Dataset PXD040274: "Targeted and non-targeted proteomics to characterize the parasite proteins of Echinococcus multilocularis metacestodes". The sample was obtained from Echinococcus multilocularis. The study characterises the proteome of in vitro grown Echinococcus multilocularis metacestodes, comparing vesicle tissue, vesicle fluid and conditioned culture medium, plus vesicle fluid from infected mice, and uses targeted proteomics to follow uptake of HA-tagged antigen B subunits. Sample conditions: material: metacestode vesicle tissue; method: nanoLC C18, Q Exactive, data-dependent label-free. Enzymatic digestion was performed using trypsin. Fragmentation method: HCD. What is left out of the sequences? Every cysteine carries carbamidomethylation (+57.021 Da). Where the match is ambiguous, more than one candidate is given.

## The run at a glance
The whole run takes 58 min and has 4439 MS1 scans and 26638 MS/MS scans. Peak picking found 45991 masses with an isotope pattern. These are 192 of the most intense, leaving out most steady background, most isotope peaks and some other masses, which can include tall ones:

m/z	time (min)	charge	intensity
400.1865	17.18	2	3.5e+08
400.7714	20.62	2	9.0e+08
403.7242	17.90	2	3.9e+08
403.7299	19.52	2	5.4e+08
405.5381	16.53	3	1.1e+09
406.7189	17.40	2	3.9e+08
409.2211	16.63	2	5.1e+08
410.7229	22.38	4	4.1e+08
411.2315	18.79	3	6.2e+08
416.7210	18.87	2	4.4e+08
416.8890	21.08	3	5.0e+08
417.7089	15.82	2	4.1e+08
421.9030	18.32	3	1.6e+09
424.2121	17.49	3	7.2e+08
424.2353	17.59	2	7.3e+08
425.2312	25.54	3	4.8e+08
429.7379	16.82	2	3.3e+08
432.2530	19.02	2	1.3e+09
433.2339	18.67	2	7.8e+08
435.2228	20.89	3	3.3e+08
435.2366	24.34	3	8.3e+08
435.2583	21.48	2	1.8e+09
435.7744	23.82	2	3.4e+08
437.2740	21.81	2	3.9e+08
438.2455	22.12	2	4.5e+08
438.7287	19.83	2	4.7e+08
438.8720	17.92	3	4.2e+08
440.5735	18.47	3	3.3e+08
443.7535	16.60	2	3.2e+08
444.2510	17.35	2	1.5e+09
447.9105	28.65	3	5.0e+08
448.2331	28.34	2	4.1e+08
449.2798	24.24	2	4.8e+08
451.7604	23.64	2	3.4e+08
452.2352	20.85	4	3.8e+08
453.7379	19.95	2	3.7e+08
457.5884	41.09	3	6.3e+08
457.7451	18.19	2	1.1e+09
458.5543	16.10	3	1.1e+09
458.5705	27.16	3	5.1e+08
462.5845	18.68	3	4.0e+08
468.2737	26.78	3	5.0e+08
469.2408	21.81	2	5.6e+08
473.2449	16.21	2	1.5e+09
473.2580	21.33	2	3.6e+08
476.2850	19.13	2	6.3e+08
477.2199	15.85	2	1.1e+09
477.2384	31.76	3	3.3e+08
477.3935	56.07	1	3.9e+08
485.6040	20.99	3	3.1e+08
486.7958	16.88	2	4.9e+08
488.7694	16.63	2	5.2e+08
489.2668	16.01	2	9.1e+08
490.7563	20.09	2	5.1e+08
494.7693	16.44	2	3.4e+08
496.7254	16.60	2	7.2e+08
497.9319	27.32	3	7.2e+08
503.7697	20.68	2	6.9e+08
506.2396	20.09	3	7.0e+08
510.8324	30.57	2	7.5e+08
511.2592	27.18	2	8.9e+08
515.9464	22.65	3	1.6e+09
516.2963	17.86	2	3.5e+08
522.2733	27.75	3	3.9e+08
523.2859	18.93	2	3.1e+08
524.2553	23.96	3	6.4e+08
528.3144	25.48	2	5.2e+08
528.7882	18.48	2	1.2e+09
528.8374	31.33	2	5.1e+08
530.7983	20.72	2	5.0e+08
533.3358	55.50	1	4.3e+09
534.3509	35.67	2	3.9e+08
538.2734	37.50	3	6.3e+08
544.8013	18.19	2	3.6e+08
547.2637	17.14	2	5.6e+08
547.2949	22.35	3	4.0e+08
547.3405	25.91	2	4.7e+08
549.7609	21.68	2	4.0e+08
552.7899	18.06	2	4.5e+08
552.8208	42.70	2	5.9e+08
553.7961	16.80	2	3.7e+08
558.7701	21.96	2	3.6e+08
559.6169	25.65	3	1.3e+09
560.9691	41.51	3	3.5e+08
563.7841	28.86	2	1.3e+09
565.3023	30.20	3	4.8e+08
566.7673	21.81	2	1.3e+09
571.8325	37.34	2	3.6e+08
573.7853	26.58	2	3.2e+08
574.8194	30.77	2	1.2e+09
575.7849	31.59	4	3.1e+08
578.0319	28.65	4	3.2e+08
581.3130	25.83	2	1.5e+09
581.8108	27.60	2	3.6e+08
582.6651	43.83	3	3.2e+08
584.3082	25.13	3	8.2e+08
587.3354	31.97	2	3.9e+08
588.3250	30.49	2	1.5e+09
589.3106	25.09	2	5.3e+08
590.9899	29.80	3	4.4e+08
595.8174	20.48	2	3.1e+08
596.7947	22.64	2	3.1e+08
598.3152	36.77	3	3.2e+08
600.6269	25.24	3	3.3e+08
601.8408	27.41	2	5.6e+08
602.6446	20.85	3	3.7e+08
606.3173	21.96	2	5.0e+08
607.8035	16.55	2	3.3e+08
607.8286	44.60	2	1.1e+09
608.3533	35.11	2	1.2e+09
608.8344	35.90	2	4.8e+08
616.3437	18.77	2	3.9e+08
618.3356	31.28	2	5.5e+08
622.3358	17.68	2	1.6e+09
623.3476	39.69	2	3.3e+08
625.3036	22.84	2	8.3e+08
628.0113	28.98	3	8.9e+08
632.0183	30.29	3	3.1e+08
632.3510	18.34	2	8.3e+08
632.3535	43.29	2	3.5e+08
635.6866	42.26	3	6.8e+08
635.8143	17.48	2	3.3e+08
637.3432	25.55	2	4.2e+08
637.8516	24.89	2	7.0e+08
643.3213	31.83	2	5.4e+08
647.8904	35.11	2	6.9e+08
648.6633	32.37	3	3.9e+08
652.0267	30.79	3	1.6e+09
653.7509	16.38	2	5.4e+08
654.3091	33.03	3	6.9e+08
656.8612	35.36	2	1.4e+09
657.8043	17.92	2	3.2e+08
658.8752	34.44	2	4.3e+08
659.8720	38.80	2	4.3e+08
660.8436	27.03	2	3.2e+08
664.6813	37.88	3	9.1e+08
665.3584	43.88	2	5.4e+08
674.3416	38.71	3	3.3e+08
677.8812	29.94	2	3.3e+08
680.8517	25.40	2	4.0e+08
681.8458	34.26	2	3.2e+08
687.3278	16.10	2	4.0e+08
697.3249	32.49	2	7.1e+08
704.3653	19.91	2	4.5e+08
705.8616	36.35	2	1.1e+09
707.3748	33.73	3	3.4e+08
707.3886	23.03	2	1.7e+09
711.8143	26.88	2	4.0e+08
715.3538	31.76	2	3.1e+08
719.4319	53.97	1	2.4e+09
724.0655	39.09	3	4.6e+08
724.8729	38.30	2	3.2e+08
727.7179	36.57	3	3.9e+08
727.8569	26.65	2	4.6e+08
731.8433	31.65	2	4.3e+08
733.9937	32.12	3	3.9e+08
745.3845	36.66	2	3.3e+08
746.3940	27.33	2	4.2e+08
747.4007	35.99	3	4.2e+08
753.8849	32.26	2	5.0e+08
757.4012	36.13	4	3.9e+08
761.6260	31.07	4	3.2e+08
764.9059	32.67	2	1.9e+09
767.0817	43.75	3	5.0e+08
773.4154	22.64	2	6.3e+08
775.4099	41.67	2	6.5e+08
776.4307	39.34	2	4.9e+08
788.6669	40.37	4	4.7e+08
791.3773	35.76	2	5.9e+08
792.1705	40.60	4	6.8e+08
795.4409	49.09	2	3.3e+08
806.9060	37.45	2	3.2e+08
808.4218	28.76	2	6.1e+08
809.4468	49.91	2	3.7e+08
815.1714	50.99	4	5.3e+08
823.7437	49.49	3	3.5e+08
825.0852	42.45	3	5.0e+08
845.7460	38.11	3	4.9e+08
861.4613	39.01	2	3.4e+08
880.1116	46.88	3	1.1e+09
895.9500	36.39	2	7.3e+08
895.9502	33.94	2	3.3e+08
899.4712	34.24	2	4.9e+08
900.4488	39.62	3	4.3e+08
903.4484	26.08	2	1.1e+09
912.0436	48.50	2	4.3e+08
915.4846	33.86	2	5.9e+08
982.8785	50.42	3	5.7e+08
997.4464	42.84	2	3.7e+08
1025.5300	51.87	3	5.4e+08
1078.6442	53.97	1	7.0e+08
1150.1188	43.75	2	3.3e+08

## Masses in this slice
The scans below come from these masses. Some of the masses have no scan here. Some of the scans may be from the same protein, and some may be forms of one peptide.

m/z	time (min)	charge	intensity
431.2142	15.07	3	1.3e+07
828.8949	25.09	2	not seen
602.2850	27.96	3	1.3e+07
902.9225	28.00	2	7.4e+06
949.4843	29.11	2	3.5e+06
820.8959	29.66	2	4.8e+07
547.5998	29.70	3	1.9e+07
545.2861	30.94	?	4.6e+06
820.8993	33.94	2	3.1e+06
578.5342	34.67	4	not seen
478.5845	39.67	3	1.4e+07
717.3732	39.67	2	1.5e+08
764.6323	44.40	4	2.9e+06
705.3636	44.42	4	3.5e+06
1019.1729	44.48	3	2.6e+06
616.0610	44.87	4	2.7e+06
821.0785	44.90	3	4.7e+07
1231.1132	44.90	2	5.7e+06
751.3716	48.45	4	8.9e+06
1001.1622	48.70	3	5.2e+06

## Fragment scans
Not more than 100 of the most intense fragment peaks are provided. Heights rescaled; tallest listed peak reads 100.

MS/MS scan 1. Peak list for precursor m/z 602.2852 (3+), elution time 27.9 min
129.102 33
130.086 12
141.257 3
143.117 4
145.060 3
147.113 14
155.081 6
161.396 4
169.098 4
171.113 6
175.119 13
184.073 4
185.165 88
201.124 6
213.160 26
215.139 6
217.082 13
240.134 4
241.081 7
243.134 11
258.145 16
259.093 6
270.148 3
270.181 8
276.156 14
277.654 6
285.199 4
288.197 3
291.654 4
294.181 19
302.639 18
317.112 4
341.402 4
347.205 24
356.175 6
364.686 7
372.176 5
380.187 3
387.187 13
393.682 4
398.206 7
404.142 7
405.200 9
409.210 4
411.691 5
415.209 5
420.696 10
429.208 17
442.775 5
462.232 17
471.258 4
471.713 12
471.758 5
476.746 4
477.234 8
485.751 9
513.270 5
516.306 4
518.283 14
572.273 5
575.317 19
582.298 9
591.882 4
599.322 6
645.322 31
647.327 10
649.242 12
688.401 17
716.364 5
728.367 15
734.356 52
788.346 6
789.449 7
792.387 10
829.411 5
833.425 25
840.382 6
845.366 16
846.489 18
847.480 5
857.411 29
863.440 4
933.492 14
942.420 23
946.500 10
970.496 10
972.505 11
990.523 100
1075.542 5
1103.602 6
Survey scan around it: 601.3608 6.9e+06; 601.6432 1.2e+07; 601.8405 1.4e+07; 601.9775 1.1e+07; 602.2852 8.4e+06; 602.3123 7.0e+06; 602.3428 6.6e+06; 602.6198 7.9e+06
Assigned peaks: {"147.113": "y1", "294.181": "y2", "409.210": "y3", "572.273": "y4", "788.346": "y6", "845.366": "y7", "942.420": "y8", "471.713": "y8²⁺", "645.322": "b6", "792.387": "b7", "129.102": "y1-H2O", "130.086": "y1-NH3", "513.270": "b5-NH3"}
Top hit: KISSNDFAPGSEYDFK
Chance of being right: 0.90
Further peaks fit a co-eluting peptide: VLGSGTLIDTAR [z=2] - y1 175.119, b2 213.160, b3 270.181, y3 347.205, y4 462.232, y5 575.317, y6 688.401, y7 789.449, y10 990.523, y11 1103.602

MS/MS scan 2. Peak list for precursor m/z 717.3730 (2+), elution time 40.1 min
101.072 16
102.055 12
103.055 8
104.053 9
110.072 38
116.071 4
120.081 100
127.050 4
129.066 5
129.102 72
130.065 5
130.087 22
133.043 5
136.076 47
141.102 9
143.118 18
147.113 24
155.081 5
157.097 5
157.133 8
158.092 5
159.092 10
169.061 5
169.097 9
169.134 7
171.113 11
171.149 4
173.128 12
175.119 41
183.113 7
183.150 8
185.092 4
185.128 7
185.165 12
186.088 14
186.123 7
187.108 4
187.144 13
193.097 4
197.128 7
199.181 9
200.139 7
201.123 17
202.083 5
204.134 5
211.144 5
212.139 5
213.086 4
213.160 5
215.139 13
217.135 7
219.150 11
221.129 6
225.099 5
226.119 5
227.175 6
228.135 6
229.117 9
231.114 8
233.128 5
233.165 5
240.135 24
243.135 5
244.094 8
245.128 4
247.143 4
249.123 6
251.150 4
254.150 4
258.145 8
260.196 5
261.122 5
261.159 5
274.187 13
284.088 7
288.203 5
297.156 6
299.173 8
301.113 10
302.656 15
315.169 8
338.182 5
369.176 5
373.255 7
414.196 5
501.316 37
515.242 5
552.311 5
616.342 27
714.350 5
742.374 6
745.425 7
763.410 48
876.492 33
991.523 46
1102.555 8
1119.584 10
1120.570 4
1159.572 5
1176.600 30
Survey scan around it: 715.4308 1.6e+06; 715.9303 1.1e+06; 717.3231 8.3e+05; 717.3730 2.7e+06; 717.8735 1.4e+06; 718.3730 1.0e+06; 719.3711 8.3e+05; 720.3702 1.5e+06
Assigned peaks: {"175.119": "y1", "274.187": "y2", "373.255": "y3", "501.316": "y4", "616.342": "y5", "763.410": "y6", "876.492": "y7", "991.523": "y8", "1119.584": "y9", "1176.600": "y10", "258.145": "b3", "315.169": "b4", "158.092": "y1-NH3", "1102.555": "y9-NH3", "1159.572": "y10-NH3", "127.050": "b2-H2O", "240.135": "b3-H2O", "297.156": "b4-H2O", "299.173": "int. LGQ", "301.113": "int. GQD", "414.196": "int. LGQD", "101.072": "Q immonium", "120.081": "F immonium"}
Top hit: GSLGQDLFDQVVR
Chance of being right: 0.99

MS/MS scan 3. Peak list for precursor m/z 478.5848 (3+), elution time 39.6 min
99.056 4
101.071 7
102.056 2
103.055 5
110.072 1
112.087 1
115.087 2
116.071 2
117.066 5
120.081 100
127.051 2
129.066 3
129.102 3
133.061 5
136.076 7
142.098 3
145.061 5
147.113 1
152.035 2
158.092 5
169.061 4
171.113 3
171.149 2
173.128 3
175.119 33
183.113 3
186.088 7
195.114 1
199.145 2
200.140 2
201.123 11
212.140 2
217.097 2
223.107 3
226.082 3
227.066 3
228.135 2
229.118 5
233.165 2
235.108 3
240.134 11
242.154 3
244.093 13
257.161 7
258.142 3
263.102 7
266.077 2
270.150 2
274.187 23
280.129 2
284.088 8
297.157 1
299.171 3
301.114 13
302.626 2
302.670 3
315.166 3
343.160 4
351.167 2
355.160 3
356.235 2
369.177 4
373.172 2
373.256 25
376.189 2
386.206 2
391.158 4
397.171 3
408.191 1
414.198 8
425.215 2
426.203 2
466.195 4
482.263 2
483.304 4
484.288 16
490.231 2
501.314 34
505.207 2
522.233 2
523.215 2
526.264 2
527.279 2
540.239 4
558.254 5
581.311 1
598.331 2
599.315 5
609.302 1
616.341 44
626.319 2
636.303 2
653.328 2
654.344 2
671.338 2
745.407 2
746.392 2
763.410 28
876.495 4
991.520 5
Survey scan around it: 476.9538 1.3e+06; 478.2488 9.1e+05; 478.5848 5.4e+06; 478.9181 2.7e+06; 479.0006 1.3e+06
Same neutral mass as scan 2, in a different charge state and at about the same time. Shared peaks include scan 2's y1, y2, y3, y4, y5, y6, y7 and y8.
Assigned peaks: {"175.119": "y1", "274.187": "y2", "373.256": "y3", "501.314": "y4", "616.341": "y5", "763.410": "y6", "876.495": "y7", "991.520": "y8", "145.061": "b2", "258.142": "b3", "315.166": "b4", "558.254": "b6", "671.338": "b7", "158.092": "y1-NH3", "257.161": "y2-NH3", "483.304": "y4-H2O", "484.288": "y4-NH3", "598.331": "y5-H2O", "599.315": "y5-NH3", "127.051": "b2-H2O", "240.134": "b3-H2O", "297.157": "b4-H2O", "425.215": "b5-H2O", "426.203": "b5-NH3", "540.239": "b6-H2O", "653.328": "b7-H2O", "117.066": "a2", "171.113": "int. LG", "171.149": "int. VV-CO", "173.128": "int. SL-CO", "183.113": "int. SL-H2O", "186.088": "int. GQ", "199.145": "int. VV", "200.140": "int. QV-CO", "201.123": "int. SL", "228.135": "int. QV", "229.118": "int. DL", "235.108": "int. FD-CO", "244.093": "int. QD", "263.102": "int. FD", "299.171": "int. LGQ", "301.114": "int. GQD", "343.160": "int. DQV", "376.189": "int. DLF", "386.206": "int. SLGQ", "391.158": "int. FDQ", "414.198": "int. LGQD", "490.231": "int. FDQV", "101.071": "Q immonium", "112.087": "R-NH3 immonium", "120.081": "F immonium"}
Top hit: GSLGQDLFDQVVR
Chance of being right: 0.99

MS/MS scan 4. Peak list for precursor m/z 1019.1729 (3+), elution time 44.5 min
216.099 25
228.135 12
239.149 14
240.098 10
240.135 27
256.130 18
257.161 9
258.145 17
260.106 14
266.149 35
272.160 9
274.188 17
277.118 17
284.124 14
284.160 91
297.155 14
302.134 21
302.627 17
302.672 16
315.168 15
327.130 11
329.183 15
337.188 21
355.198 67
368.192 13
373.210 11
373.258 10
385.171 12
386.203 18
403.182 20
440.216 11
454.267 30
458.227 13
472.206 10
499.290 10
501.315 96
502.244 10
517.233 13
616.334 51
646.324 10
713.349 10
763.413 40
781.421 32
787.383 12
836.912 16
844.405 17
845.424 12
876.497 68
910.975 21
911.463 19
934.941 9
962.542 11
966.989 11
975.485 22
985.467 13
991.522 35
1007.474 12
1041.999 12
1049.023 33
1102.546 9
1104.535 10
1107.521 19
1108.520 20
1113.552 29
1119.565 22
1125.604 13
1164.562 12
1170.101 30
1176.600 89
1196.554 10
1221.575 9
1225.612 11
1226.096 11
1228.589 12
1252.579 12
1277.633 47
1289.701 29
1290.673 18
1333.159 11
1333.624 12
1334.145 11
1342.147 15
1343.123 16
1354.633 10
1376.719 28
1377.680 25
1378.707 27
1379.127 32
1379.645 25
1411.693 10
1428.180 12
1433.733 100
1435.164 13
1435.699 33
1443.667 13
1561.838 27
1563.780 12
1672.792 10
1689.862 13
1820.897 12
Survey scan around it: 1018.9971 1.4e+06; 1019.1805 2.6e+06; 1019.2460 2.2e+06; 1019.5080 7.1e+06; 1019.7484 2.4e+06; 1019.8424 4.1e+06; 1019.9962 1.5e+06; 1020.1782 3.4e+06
Relative to scan 3, the neutral mass is about 1621.76 Da heavier. Recurring here: scan 3's y2, y3, y4, y5, y6, y7 and y8.
Assigned peaks: {"274.188": "y2", "373.258": "y3", "501.315": "y4", "616.334": "y5", "763.413": "y6", "876.497": "y7", "991.522": "y8", "1119.565": "y9", "1176.600": "y10", "1289.701": "y11", "1376.719": "y12", "1433.733": "y13", "1561.838": "y14", "781.421": "y14²⁺", "1689.862": "y15", "1820.897": "y16", "910.975": "y16²⁺", "975.485": "y17²⁺", "1049.023": "y18²⁺", "1113.552": "y19²⁺", "1170.101": "y20²⁺", "1277.633": "y22²⁺", "1377.680": "y24²⁺", "1428.180": "y25²⁺", "373.210": "b4", "502.244": "b5", "1342.147": "b24²⁺", "257.161": "y2-NH3", "1102.546": "y9-NH3", "966.989": "y17-NH3²⁺", "1104.535": "y19-H2O²⁺", "1225.612": "y21-NH3²⁺", "1333.159": "y23-H2O²⁺", "284.160": "b3-H2O", "355.198": "b4-H2O", "1333.624": "b24-NH3²⁺", "216.099": "int. SQ", "228.135": "int. QV", "240.135": "int. GSL-H2O", "258.145": "int. GSL", "260.106": "int. MQ", "277.118": "int. EF", "284.124": "int. TAE-H2O", "302.134": "int. TAE", "315.168": "int. GSLG", "329.183": "int. SQL", "386.203": "int. SLGQ", "403.182": "int. TTAE", "458.227": "int. ESQL"}
Top hit: VTTAESQLEFEMQKGSLGQDLFDQVVR
Chance of being right: 0.99

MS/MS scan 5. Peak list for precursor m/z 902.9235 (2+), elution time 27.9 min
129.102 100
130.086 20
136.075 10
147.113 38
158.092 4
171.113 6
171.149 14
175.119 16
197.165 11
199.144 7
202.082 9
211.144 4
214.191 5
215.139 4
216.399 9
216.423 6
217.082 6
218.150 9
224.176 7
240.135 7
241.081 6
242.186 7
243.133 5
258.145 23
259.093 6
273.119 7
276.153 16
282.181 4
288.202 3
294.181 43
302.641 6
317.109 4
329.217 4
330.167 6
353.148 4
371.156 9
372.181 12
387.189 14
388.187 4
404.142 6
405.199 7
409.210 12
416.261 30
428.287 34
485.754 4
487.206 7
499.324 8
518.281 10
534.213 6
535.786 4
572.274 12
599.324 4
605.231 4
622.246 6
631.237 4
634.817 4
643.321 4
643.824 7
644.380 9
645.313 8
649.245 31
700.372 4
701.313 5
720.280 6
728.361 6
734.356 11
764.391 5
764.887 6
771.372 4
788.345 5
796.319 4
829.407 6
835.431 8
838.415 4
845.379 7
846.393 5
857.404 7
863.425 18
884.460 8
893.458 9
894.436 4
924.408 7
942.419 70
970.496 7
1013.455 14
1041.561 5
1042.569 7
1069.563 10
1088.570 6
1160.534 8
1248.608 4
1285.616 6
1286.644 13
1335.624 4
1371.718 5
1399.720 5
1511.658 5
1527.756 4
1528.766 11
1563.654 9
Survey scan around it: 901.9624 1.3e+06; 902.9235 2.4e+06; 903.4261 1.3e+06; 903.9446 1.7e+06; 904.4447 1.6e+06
The same neutral mass as scan 1, at another charge and at about the same time. Recurring here: scan 1's b6, y1, y2, y3, y4, y6 and y8.
Assigned peaks: {"147.113": "y1", "294.181": "y2", "409.210": "y3", "572.274": "y4", "701.313": "y5", "788.345": "y6", "942.419": "y8", "1013.455": "y9", "1160.534": "y10", "1563.654": "y14", "242.186": "b2", "329.217": "b3", "645.313": "b6", "863.425": "b8", "1511.658": "b14", "129.102": "y1-H2O", "130.086": "y1-NH3", "924.408": "y8-H2O", "224.176": "b2-H2O", "846.393": "b8-NH3", "214.191": "a2", "835.431": "a8", "317.109": "int. SND", "371.156": "int. PGSE", "404.142": "int. SSND", "649.245": "int. PGSEYD", "136.075": "Y immonium"}
Top hit: KISSNDFAPGSEYDFK
Chance of being right: 0.99

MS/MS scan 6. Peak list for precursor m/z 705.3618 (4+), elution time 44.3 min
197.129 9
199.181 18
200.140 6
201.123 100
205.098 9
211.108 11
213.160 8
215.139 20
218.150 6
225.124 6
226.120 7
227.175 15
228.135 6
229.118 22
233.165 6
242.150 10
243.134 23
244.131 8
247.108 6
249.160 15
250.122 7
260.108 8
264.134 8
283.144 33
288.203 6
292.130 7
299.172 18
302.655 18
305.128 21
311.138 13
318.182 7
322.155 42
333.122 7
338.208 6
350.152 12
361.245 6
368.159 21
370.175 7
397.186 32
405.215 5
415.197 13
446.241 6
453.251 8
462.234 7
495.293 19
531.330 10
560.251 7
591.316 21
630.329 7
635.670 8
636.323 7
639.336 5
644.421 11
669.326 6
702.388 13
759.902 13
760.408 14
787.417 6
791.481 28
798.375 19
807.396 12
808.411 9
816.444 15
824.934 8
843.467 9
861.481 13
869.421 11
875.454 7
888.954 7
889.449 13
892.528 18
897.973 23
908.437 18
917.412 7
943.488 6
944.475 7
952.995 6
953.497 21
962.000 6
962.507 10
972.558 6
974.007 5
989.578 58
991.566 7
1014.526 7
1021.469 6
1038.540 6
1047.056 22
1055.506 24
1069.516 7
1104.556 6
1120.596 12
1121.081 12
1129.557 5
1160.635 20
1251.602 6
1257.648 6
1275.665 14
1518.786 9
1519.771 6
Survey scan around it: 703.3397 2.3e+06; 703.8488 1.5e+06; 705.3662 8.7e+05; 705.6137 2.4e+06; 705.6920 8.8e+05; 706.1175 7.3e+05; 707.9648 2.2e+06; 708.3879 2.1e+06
Assigned peaks: {"531.330": "y4", "791.481": "y6", "892.528": "y7", "989.578": "y8", "495.293": "y8²⁺", "1160.635": "y10", "1275.665": "y11", "702.388": "y12²⁺", "1518.786": "y13", "759.902": "y13²⁺", "816.444": "y14²⁺", "897.973": "y15²⁺", "962.000": "y16²⁺", "1047.056": "y18²⁺", "1120.596": "y19²⁺", "229.118": "b2", "415.197": "b3", "244.131": "y2-H2O", "972.558": "y8-NH3", "1257.648": "y11-H2O", "889.449": "y15-NH3²⁺", "952.995": "y16-H2O²⁺", "953.497": "y16-NH3²⁺", "1038.540": "y18-NH3²⁺", "211.108": "b2-H2O", "397.186": "b3-H2O", "560.251": "b4-H2O", "201.123": "a2", "205.098": "int. FG", "242.150": "int. IQ", "264.134": "int. QY-CO", "283.144": "int. YF-CO", "292.130": "int. QY", "299.172": "int. GIQ", "311.138": "int. YF", "318.182": "int. FGI", "322.155": "int. WY-CO", "350.152": "int. WY", "368.159": "int. YFG", "370.175": "int. GNPT", "405.215": "int. IQY", "446.241": "int. FGIQ", "462.234": "int. GIQY", "760.408": "y13²⁺ iso1", "962.507": "y16²⁺ iso1"}
Top hit: EVWYFGIQYIDKDGNPTFLRLDK picked at isotope +1
Chance of being right: 0.99

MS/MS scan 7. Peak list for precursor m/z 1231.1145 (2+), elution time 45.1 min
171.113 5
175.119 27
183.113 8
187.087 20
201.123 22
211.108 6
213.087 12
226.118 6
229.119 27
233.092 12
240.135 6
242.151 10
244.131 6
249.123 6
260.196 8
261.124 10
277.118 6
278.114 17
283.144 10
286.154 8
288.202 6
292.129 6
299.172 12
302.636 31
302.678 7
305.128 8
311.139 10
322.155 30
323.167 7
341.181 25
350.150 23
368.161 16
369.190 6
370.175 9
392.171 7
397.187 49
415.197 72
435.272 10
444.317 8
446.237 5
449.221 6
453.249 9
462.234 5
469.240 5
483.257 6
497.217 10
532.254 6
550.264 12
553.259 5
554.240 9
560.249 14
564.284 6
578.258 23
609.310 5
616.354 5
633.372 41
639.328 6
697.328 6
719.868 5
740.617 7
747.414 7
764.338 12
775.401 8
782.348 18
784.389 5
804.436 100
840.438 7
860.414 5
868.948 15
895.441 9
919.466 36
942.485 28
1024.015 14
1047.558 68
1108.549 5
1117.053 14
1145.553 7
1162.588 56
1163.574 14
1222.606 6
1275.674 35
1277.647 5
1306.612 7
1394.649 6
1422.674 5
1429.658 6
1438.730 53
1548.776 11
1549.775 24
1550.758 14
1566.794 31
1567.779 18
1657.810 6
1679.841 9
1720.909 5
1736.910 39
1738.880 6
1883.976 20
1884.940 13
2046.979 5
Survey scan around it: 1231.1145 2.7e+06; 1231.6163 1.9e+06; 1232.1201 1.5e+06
Assigned peaks: {"175.119": "y1", "288.202": "y2", "435.272": "y3", "633.372": "y5", "747.414": "y6", "804.436": "y7", "919.466": "y8", "1047.558": "y9", "1162.588": "y10", "1275.674": "y11", "1438.730": "y12", "719.868": "y12²⁺", "1566.794": "y13", "840.438": "y14²⁺", "1736.910": "y15", "868.948": "y15²⁺", "1883.976": "y16", "942.485": "y16²⁺", "1024.015": "y17²⁺", "1117.053": "y18²⁺", "229.119": "b2", "415.197": "b3", "578.258": "b4", "782.348": "b6", "895.441": "b7", "1657.810": "b13", "616.354": "y5-NH3", "1145.553": "y10-NH3", "1548.776": "y13-H2O", "1549.775": "y13-NH3", "1108.549": "y18-NH3²⁺", "211.108": "b2-H2O", "397.187": "b3-H2O", "560.249": "b4-H2O", "764.338": "b6-H2O", "201.123": "a2", "550.264": "a4", "1222.606": "prec-NH3²⁺", "171.113": "int. GI", "242.151": "int. IQ", "244.131": "int. DK", "249.123": "int. TF", "283.144": "int. YF-CO", "286.154": "int. VW", "292.129": "int. QY", "299.172": "int. GIQ", "311.139": "int. YF", "322.155": "int. WY-CO", "350.150": "int. WY", "368.161": "int. YFG", "370.175": "int. GNPT", "446.237": "int. FGIQ", "449.221": "int. VWY", "462.234": "int. GIQY", "497.217": "int. WYF", "554.240": "int. WYFG"}
Top hit: EVWYFGIQYIDKDGNPTFLR
Chance of being right: 0.99

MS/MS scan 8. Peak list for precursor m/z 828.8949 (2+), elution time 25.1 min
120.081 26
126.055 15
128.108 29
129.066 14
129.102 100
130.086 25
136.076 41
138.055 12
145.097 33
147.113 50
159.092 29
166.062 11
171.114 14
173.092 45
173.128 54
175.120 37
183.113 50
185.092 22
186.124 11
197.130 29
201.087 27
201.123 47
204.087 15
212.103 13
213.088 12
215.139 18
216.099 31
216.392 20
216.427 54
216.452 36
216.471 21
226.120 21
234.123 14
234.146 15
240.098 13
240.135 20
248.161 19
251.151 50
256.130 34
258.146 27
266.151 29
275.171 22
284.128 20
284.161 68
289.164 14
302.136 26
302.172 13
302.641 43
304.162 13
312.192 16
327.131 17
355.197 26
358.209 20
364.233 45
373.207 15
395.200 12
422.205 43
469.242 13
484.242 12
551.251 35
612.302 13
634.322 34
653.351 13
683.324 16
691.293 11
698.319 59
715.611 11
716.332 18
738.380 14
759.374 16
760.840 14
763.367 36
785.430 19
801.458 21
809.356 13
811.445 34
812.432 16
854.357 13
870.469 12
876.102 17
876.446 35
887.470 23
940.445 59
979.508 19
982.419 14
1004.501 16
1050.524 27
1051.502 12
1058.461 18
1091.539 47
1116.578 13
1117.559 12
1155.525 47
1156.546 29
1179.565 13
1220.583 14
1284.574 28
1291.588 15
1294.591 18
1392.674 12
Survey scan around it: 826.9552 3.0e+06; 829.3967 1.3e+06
Assigned peaks: {"147.113": "y1", "275.171": "y2", "422.205": "y3", "551.251": "y4", "698.319": "y5", "940.445": "y7", "1155.525": "y9", "1284.574": "y10", "201.123": "b2", "302.172": "b3", "373.207": "b4", "129.102": "y1-H2O", "130.086": "y1-NH3", "258.146": "y2-NH3", "358.209": "y3-CH4SO", "634.322": "y5-CH4SO", "763.367": "y6-CH4SO", "809.356": "y6-H2O", "876.446": "y7-CH4SO", "1004.501": "y8-CH4SO", "1091.539": "y9-CH4SO", "1220.583": "y10-CH4SO", "183.113": "b2-H2O", "284.161": "b3-H2O", "355.197": "b4-H2O", "484.242": "b5-H2O", "173.128": "a2", "302.136": "int. TAE", "120.081": "F immonium"}
Top hit: VTTAESQLEFEM[+15.9949]QK
Chance of being right: 0.99

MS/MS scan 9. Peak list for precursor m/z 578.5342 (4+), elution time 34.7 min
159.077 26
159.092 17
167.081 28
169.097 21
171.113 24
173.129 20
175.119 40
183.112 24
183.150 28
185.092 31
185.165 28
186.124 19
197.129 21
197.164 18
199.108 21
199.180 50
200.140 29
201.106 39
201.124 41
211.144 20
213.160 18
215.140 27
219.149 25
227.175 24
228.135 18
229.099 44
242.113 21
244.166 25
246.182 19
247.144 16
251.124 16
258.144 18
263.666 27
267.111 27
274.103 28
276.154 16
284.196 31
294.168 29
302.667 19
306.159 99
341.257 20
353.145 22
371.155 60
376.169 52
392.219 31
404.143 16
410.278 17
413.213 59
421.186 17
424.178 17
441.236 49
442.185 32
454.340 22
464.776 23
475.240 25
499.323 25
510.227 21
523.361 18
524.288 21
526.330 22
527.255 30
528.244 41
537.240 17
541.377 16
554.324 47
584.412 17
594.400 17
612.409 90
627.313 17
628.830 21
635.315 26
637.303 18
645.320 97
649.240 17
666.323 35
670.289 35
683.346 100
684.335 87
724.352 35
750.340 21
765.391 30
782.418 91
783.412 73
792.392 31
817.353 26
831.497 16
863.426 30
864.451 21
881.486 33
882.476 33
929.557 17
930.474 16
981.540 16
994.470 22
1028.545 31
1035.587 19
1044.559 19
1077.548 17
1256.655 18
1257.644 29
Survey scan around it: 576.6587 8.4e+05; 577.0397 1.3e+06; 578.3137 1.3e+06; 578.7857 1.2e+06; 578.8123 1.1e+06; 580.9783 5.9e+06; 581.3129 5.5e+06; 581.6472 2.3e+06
Assigned peaks: {"246.182": "y2", "524.288": "y4", "1077.548": "y8", "724.352": "y12²⁺", "645.320": "b6", "792.392": "b7", "863.426": "b8", "627.313": "b6-H2O"}
Top hit: KISSNDFAPGSEYDFKFMVK picked at isotope +1
Chance of being right: 0.75
Not ruled out: something else 0.25

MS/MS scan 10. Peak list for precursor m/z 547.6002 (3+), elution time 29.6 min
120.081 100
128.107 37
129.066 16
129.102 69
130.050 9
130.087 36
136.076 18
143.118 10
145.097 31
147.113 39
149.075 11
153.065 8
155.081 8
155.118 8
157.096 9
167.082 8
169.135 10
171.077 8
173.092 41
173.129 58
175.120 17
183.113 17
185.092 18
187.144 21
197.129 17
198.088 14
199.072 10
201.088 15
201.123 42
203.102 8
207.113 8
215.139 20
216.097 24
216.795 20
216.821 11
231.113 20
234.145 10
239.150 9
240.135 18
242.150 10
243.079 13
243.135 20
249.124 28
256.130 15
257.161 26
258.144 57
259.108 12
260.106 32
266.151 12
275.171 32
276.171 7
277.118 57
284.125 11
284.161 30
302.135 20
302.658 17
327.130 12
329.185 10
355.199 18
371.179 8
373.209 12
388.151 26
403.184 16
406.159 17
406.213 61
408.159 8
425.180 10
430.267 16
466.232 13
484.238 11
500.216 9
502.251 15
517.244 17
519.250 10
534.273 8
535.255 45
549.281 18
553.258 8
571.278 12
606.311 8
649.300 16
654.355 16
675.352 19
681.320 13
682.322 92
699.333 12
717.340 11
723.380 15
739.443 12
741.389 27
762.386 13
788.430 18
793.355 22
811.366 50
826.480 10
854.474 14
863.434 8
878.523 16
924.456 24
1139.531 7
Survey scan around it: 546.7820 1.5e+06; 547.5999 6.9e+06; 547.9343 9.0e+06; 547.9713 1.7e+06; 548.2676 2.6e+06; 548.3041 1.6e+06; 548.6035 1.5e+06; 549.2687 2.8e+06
Relative to scan 8, this peptide measures about 16.00 Da lighter. Shared peaks include scan 8's b2, b4, y1 and y2. Moved by the same mass: scan 8's y3 to 406.213, y4 to 535.255, y5 to 682.322, y7 to 924.456, y9 to 1139.531.
Assigned peaks: {"147.113": "y1", "275.171": "y2", "406.213": "y3", "535.255": "y4", "682.322": "y5", "811.366": "y6", "924.456": "y7", "1139.531": "y9", "201.123": "b2", "373.209": "b4", "502.251": "b5", "717.340": "b7", "129.102": "y1-H2O", "130.087": "y1-NH3", "257.161": "y2-H2O", "258.144": "y2-NH3", "517.244": "y4-H2O", "793.355": "y6-H2O", "183.113": "b2-H2O", "284.161": "b3-H2O", "355.199": "b4-H2O", "484.238": "b5-H2O", "571.278": "b6-H2O", "699.333": "b7-H2O", "173.129": "a2", "145.097": "int. TA-CO", "155.081": "int. TA-H2O", "173.092": "int. TA", "185.092": "int. TT-H2O", "198.088": "int. SQ-H2O", "201.088": "int. AE", "203.102": "int. TT", "215.139": "int. LE-CO", "216.097": "int. SQ", "242.150": "int. QL", "243.135": "int. LE", "249.124": "int. EF-CO", "259.108": "int. EF-H2O", "260.106": "int. MQ", "277.118": "int. EF", "284.125": "int. TAE-H2O", "302.135": "int. TAE", "388.151": "int. EFE-H2O", "403.184": "int. TTAE", "406.159": "int. EFE", "408.159": "int. FEM", "120.081": "F immonium"}
Top hit: VTTAESQLEFEMQK
Chance of being right: 0.99

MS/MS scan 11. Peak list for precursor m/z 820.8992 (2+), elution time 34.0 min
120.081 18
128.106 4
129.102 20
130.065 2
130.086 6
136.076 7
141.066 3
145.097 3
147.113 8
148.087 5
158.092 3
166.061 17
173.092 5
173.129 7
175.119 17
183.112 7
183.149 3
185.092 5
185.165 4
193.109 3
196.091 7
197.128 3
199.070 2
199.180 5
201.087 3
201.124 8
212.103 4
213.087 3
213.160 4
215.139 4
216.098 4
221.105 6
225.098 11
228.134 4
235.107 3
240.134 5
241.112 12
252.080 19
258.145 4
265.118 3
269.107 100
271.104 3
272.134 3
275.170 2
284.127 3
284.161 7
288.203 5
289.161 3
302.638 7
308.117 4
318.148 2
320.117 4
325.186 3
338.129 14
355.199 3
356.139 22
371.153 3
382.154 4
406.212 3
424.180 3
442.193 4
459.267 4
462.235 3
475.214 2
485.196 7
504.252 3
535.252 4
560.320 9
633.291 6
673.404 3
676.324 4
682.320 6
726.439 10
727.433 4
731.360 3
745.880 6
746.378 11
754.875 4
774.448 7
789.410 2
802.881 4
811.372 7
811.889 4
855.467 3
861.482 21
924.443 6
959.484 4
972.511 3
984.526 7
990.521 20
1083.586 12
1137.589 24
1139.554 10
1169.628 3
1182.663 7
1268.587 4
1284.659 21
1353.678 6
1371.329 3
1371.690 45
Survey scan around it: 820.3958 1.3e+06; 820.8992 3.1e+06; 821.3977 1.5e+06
Same neutral mass as scan 10, in a different charge state, but 4 min later. Shared peaks include scan 10's y1, y2, y3, y4, y5, y6, y7 and y9.
Assigned peaks: {"147.113": "y1", "275.170": "y2", "406.212": "y3", "535.252": "y4", "682.320": "y5", "811.372": "y6", "924.443": "y7", "1139.554": "y9", "1268.587": "y10", "201.124": "b2", "959.484": "b9", "129.102": "y1-H2O", "130.086": "y1-NH3", "258.145": "y2-NH3", "183.112": "b2-H2O", "284.161": "b3-H2O", "355.199": "b4-H2O", "173.129": "a2", "811.889": "prec-H2O²⁺", "120.081": "F immonium"}
Top hit: VTTAESQLEFEMQK
Chance of being right: 0.99
Further peaks fit a co-eluting peptide: MHSFFESTITGLNR [z=2] - y1 175.119, b2 269.107, y2 289.161, b3 356.139, y4 459.267, y6 673.404, y7 774.448, y8 861.482, y9 990.521, y10 1137.589, y11 1284.659, y12 1371.690

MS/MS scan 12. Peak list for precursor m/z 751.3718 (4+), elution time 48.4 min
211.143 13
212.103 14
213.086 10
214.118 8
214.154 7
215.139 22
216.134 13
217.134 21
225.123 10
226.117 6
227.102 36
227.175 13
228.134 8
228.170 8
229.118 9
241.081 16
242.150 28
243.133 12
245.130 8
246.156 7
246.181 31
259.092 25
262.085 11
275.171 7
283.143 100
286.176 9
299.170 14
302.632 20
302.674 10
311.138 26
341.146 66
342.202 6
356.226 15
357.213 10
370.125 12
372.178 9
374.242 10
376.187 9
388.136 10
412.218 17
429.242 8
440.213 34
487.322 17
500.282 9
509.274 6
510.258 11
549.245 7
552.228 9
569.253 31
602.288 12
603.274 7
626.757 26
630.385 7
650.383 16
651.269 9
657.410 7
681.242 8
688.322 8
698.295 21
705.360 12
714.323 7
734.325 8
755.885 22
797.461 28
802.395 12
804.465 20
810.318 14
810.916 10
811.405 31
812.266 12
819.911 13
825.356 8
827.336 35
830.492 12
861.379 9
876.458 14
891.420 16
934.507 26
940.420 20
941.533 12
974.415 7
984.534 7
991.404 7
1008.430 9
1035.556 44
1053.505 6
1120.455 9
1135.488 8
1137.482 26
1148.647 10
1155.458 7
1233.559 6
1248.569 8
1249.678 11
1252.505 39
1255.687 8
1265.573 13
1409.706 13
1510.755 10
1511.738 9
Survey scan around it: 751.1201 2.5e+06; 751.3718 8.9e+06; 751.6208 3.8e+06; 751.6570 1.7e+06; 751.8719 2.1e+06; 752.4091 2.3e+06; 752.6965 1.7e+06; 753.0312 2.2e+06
Assigned peaks: {"246.181": "y2", "374.242": "y3", "487.322": "y4", "650.383": "y5", "797.461": "y6", "934.507": "y7", "1035.556": "y8", "1148.647": "y9", "1249.678": "y10", "1409.706": "y11", "705.360": "y11²⁺", "1510.755": "y12", "755.885": "y12²⁺", "819.911": "y13²⁺", "876.458": "y14²⁺", "311.138": "b2", "651.269": "b5", "1008.430": "b8", "1137.482": "b9", "228.170": "y2-H2O", "356.226": "y3-H2O", "357.213": "y3-NH3", "509.274": "y8-H2O²⁺", "810.916": "y13-H2O²⁺", "811.405": "y13-NH3²⁺", "861.379": "b7-H2O", "991.404": "b8-NH3", "1120.455": "b9-NH3", "283.143": "a2", "341.146": "int. PEN", "370.125": "int. EEE-H2O", "388.136": "int. EEE", "440.213": "int. PENV", "549.245": "int. THFY", "569.253": "int. PENVE", "698.295": "int. PENVEE"}
Top hit: FYPENVEEELIQTCTITHFYLQVK picked at isotope +1
Chance of being right: 0.99

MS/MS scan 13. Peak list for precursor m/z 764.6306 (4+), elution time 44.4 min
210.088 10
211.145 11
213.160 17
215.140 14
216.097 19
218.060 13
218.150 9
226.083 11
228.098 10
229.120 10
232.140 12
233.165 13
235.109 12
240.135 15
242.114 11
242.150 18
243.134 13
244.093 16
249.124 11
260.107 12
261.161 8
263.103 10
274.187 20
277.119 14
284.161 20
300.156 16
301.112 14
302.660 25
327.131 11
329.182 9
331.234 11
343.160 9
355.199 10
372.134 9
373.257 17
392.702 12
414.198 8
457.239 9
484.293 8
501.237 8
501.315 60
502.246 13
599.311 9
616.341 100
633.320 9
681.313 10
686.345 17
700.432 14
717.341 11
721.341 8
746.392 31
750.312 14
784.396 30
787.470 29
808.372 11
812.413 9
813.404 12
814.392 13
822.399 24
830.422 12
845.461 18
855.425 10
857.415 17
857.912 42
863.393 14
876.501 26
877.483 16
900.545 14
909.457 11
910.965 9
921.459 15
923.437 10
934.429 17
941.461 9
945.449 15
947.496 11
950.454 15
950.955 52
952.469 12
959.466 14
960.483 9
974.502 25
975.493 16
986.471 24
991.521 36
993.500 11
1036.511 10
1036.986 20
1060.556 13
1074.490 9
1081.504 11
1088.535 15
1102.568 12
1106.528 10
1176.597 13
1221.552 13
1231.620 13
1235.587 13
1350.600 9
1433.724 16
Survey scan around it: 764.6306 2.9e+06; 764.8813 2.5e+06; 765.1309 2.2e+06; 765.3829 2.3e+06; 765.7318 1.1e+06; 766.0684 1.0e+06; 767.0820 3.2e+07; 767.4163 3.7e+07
Same neutral mass as scan 4, in a different charge state and at about the same time. The peaks in common include scan 4's y4, y5, y7, y8, y10, y13, y16²⁺ and y17²⁺.
Assigned peaks: {"274.187": "y2", "373.257": "y3", "501.315": "y4", "616.341": "y5", "876.501": "y7", "991.521": "y8", "1176.597": "y10", "1433.724": "y13", "845.461": "y15²⁺", "910.965": "y16²⁺", "975.493": "y17²⁺", "952.469": "y25³⁺", "502.246": "b5", "717.341": "b7", "830.422": "b8", "959.466": "b9", "1106.528": "b10", "1235.587": "b11", "484.293": "y4-NH3", "599.311": "y5-NH3", "300.156": "y5-NH3²⁺", "746.392": "y6-NH3", "974.502": "y8-NH3", "1102.568": "y9-NH3", "284.161": "b3-H2O", "355.199": "b4-H2O", "812.413": "b8-H2O", "813.404": "b8-NH3", "941.461": "b9-H2O", "1088.535": "b10-H2O", "1081.504": "b20-H2O²⁺", "301.112": "int. GQD", "329.182": "int. SQL", "343.160": "int. DQV", "414.198": "int. LGQD"}
Top hit: VTTAESQLEFEMQKGSLGQDLFDQVVR
Chance of being right: 0.99

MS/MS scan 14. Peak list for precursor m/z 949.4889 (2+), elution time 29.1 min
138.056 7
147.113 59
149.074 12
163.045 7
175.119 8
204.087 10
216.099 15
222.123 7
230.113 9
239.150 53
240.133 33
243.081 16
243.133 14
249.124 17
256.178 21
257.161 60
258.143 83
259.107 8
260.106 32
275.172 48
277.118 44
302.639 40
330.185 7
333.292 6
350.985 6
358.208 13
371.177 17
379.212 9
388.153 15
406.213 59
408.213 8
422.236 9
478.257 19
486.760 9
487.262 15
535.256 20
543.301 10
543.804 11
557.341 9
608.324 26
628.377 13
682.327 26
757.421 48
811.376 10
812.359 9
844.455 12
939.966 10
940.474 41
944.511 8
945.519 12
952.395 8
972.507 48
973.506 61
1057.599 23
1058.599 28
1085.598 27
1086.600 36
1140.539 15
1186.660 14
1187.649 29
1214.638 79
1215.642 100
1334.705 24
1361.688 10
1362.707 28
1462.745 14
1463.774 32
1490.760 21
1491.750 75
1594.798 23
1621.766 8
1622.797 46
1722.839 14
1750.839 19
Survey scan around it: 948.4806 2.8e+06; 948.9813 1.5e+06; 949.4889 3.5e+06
Assigned peaks: {"147.113": "y1", "275.172": "y2", "406.213": "y3", "535.256": "y4", "682.327": "y5", "811.376": "y6", "256.178": "b2", "557.341": "b5", "628.377": "b6", "757.421": "b7", "844.455": "b8", "972.507": "b9", "486.760": "b9²⁺", "1085.598": "b10", "543.301": "b10²⁺", "1214.638": "b11", "1490.760": "b13", "257.161": "y2-H2O", "258.143": "y2-NH3", "1622.797": "y14-H2O", "239.150": "b2-NH3", "944.511": "a9", "1057.599": "a10", "939.966": "prec-NH3²⁺", "487.262": "b9²⁺ iso1", "543.804": "b10²⁺ iso1", "940.474": "prec-NH3²⁺ iso1", "945.519": "a9 iso1", "973.506": "b9 iso1", "1058.599": "a10 iso1", "1086.600": "b10 iso1", "1215.642": "b11 iso1"}
Top hit: VRVTTAESQLEFEMQK picked at isotope +2
Chance of being right: 0.99

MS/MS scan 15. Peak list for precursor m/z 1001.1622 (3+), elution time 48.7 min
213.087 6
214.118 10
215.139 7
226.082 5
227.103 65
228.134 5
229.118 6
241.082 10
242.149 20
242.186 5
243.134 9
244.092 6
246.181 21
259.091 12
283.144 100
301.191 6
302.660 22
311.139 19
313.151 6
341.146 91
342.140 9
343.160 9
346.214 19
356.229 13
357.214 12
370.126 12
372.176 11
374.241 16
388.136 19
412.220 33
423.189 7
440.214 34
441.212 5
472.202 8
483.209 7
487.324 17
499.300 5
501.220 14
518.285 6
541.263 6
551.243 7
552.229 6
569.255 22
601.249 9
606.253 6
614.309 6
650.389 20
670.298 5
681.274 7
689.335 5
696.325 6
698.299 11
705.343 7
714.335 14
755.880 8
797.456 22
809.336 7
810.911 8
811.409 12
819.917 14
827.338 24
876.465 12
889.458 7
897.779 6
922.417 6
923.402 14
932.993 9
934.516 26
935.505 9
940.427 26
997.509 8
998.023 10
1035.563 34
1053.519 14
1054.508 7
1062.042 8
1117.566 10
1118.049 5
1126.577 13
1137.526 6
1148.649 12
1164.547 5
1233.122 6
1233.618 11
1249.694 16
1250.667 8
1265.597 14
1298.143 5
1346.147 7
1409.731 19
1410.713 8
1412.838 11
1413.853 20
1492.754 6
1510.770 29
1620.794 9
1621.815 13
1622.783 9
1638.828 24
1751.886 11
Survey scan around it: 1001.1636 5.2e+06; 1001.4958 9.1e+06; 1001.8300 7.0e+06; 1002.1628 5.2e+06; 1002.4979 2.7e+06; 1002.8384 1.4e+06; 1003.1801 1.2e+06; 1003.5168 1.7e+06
Assigned peaks: {"246.181": "y2", "374.241": "y3", "487.324": "y4", "650.389": "y5", "797.456": "y6", "934.516": "y7", "1035.563": "y8", "518.285": "y8²⁺", "1148.649": "y9", "1249.694": "y10", "1409.731": "y11", "1510.770": "y12", "755.880": "y12²⁺", "1638.828": "y13", "819.917": "y13²⁺", "1751.886": "y14", "876.465": "y14²⁺", "932.993": "y15²⁺", "997.509": "y16²⁺", "1062.042": "y17²⁺", "1126.577": "y18²⁺", "1233.122": "y20²⁺", "1346.147": "y22²⁺", "897.779": "y22³⁺", "311.139": "b2", "356.229": "y3-H2O", "357.214": "y3-NH3", "1492.754": "y12-H2O", "1620.794": "y13-H2O", "1621.815": "y13-NH3", "810.911": "y13-H2O²⁺", "811.409": "y13-NH3²⁺", "1053.519": "y17-NH3²⁺", "1117.566": "y18-H2O²⁺", "1118.049": "y18-NH3²⁺", "283.144": "a2", "214.118": "int. NV", "215.139": "int. TI", "226.082": "int. EN-H2O", "227.103": "int. PE", "228.134": "int. QV", "229.118": "int. VE", "241.082": "int. EE-H2O", "242.149": "int. IQ", "243.134": "int. EL", "244.092": "int. EN", "259.091": "int. EE", "341.146": "int. PEN", "343.160": "int. ENV", "370.126": "int. EEE-H2O", "372.176": "int. EEL", "388.136": "int. EEE", "440.214": "int. PENV", "472.202": "int. ENVE", "501.220": "int. EEEL", "569.255": "int. PENVE", "698.299": "int. PENVEE", "1233.618": "y20²⁺ iso1"}
Top hit: FYPENVEEELIQTCTITHFYLQVK
Chance of being right: 0.99

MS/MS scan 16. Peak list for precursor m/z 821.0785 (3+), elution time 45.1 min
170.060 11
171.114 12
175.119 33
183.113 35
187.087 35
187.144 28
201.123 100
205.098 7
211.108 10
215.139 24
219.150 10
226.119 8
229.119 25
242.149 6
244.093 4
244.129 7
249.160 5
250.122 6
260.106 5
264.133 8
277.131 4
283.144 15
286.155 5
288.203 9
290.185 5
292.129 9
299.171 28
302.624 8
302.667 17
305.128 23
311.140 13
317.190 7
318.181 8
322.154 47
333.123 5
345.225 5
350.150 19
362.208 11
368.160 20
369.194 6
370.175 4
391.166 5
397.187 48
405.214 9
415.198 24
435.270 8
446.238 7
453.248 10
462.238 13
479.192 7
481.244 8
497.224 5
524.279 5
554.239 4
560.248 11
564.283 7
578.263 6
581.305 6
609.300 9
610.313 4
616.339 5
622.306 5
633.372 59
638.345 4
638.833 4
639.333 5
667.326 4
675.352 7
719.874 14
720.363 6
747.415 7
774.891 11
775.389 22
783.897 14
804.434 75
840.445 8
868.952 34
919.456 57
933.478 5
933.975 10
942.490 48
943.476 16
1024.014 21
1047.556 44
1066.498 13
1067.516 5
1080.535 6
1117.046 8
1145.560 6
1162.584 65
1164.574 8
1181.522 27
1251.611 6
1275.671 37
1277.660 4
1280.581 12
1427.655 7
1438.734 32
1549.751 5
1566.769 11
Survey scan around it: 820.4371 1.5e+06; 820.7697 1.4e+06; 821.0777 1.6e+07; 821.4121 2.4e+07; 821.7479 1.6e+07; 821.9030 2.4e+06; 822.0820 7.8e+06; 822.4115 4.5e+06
The same neutral mass as scan 7, in a different charge state and at about the same time. The peaks in common include that scan's y12, y12²⁺, y13, y14²⁺, y15²⁺, y16²⁺, y17²⁺ and y18²⁺.
Assigned peaks: {"175.119": "y1", "288.203": "y2", "435.270": "y3", "633.372": "y5", "317.190": "y5²⁺", "747.415": "y6", "804.434": "y7", "919.456": "y8", "1047.556": "y9", "524.279": "y9²⁺", "1162.584": "y10", "1275.671": "y11", "638.345": "y11²⁺", "1438.734": "y12", "719.874": "y12²⁺", "1566.769": "y13", "783.897": "y13²⁺", "840.445": "y14²⁺", "868.952": "y15²⁺", "942.490": "y16²⁺", "1024.014": "y17²⁺", "1117.046": "y18²⁺", "229.119": "b2", "415.198": "b3", "578.263": "b4", "616.339": "y5-NH3", "1145.560": "y10-NH3", "1549.751": "y13-NH3", "774.891": "y13-H2O²⁺", "775.389": "y13-NH3²⁺", "933.478": "y16-H2O²⁺", "933.975": "y16-NH3²⁺", "211.108": "b2-H2O", "397.187": "b3-H2O", "560.248": "b4-H2O", "201.123": "a2", "171.114": "int. GI", "205.098": "int. FG", "242.149": "int. IQ", "244.129": "int. DK", "264.133": "int. QY-CO", "283.144": "int. YF-CO", "286.155": "int. VW", "292.129": "int. QY", "299.171": "int. GIQ", "311.140": "int. YF", "318.181": "int. FGI", "322.154": "int. WY-CO", "350.150": "int. WY", "362.208": "int. TFL", "368.160": "int. YFG", "370.175": "int. GNPT", "405.214": "int. IQY", "446.238": "int. FGIQ", "462.238": "int. GIQY", "481.244": "int. YFGI", "554.239": "int. WYFG"}
Top hit: EVWYFGIQYIDKDGNPTFLR
Chance of being right: 0.99

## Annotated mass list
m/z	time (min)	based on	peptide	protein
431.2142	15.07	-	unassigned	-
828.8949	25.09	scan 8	VTTAESQLEFEM[+15.9949]QK	elp
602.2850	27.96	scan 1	KISSNDFAPGSEYDFK	elp
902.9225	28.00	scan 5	KISSNDFAPGSEYDFK	elp
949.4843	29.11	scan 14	VRVTTAESQLEFEMQK picked at isotope +2	elp
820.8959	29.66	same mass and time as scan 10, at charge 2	VTTAESQLEFEMQK	elp
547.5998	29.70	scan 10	VTTAESQLEFEMQK	elp
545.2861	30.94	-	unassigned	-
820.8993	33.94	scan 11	VTTAESQLEFEMQK	elp
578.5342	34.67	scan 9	KISSNDFAPGSEYDFKFMVK picked at isotope +1 (uncertain)	elp, if the peptide is right
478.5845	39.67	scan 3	GSLGQDLFDQVVR	elp
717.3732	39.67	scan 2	GSLGQDLFDQVVR	elp
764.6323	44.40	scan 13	VTTAESQLEFEMQKGSLGQDLFDQVVR	elp
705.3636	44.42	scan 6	EVWYFGIQYIDKDGNPTFLRLDK picked at isotope +1	elp
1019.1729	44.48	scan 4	VTTAESQLEFEMQKGSLGQDLFDQVVR	elp
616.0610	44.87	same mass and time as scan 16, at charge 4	EVWYFGIQYIDKDGNPTFLR	elp
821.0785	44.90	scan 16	EVWYFGIQYIDKDGNPTFLR	elp
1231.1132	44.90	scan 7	EVWYFGIQYIDKDGNPTFLR	elp
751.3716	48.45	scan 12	FYPENVEEELIQTCTITHFYLQVK picked at isotope +1	elp
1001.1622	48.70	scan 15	FYPENVEEELIQTCTITHFYLQVK	elp

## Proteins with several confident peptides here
- Scans 1, 2, 3, 4, 5, 6, 7, 8, 10, 11, 12, 13, 14, 15 and 16: 8 peptides of Antigen II/3 (elp, Q05768). These scans cover residues 12-40, 46-84 and 89-112 of its 559 residues. Scan 9 may belong here too.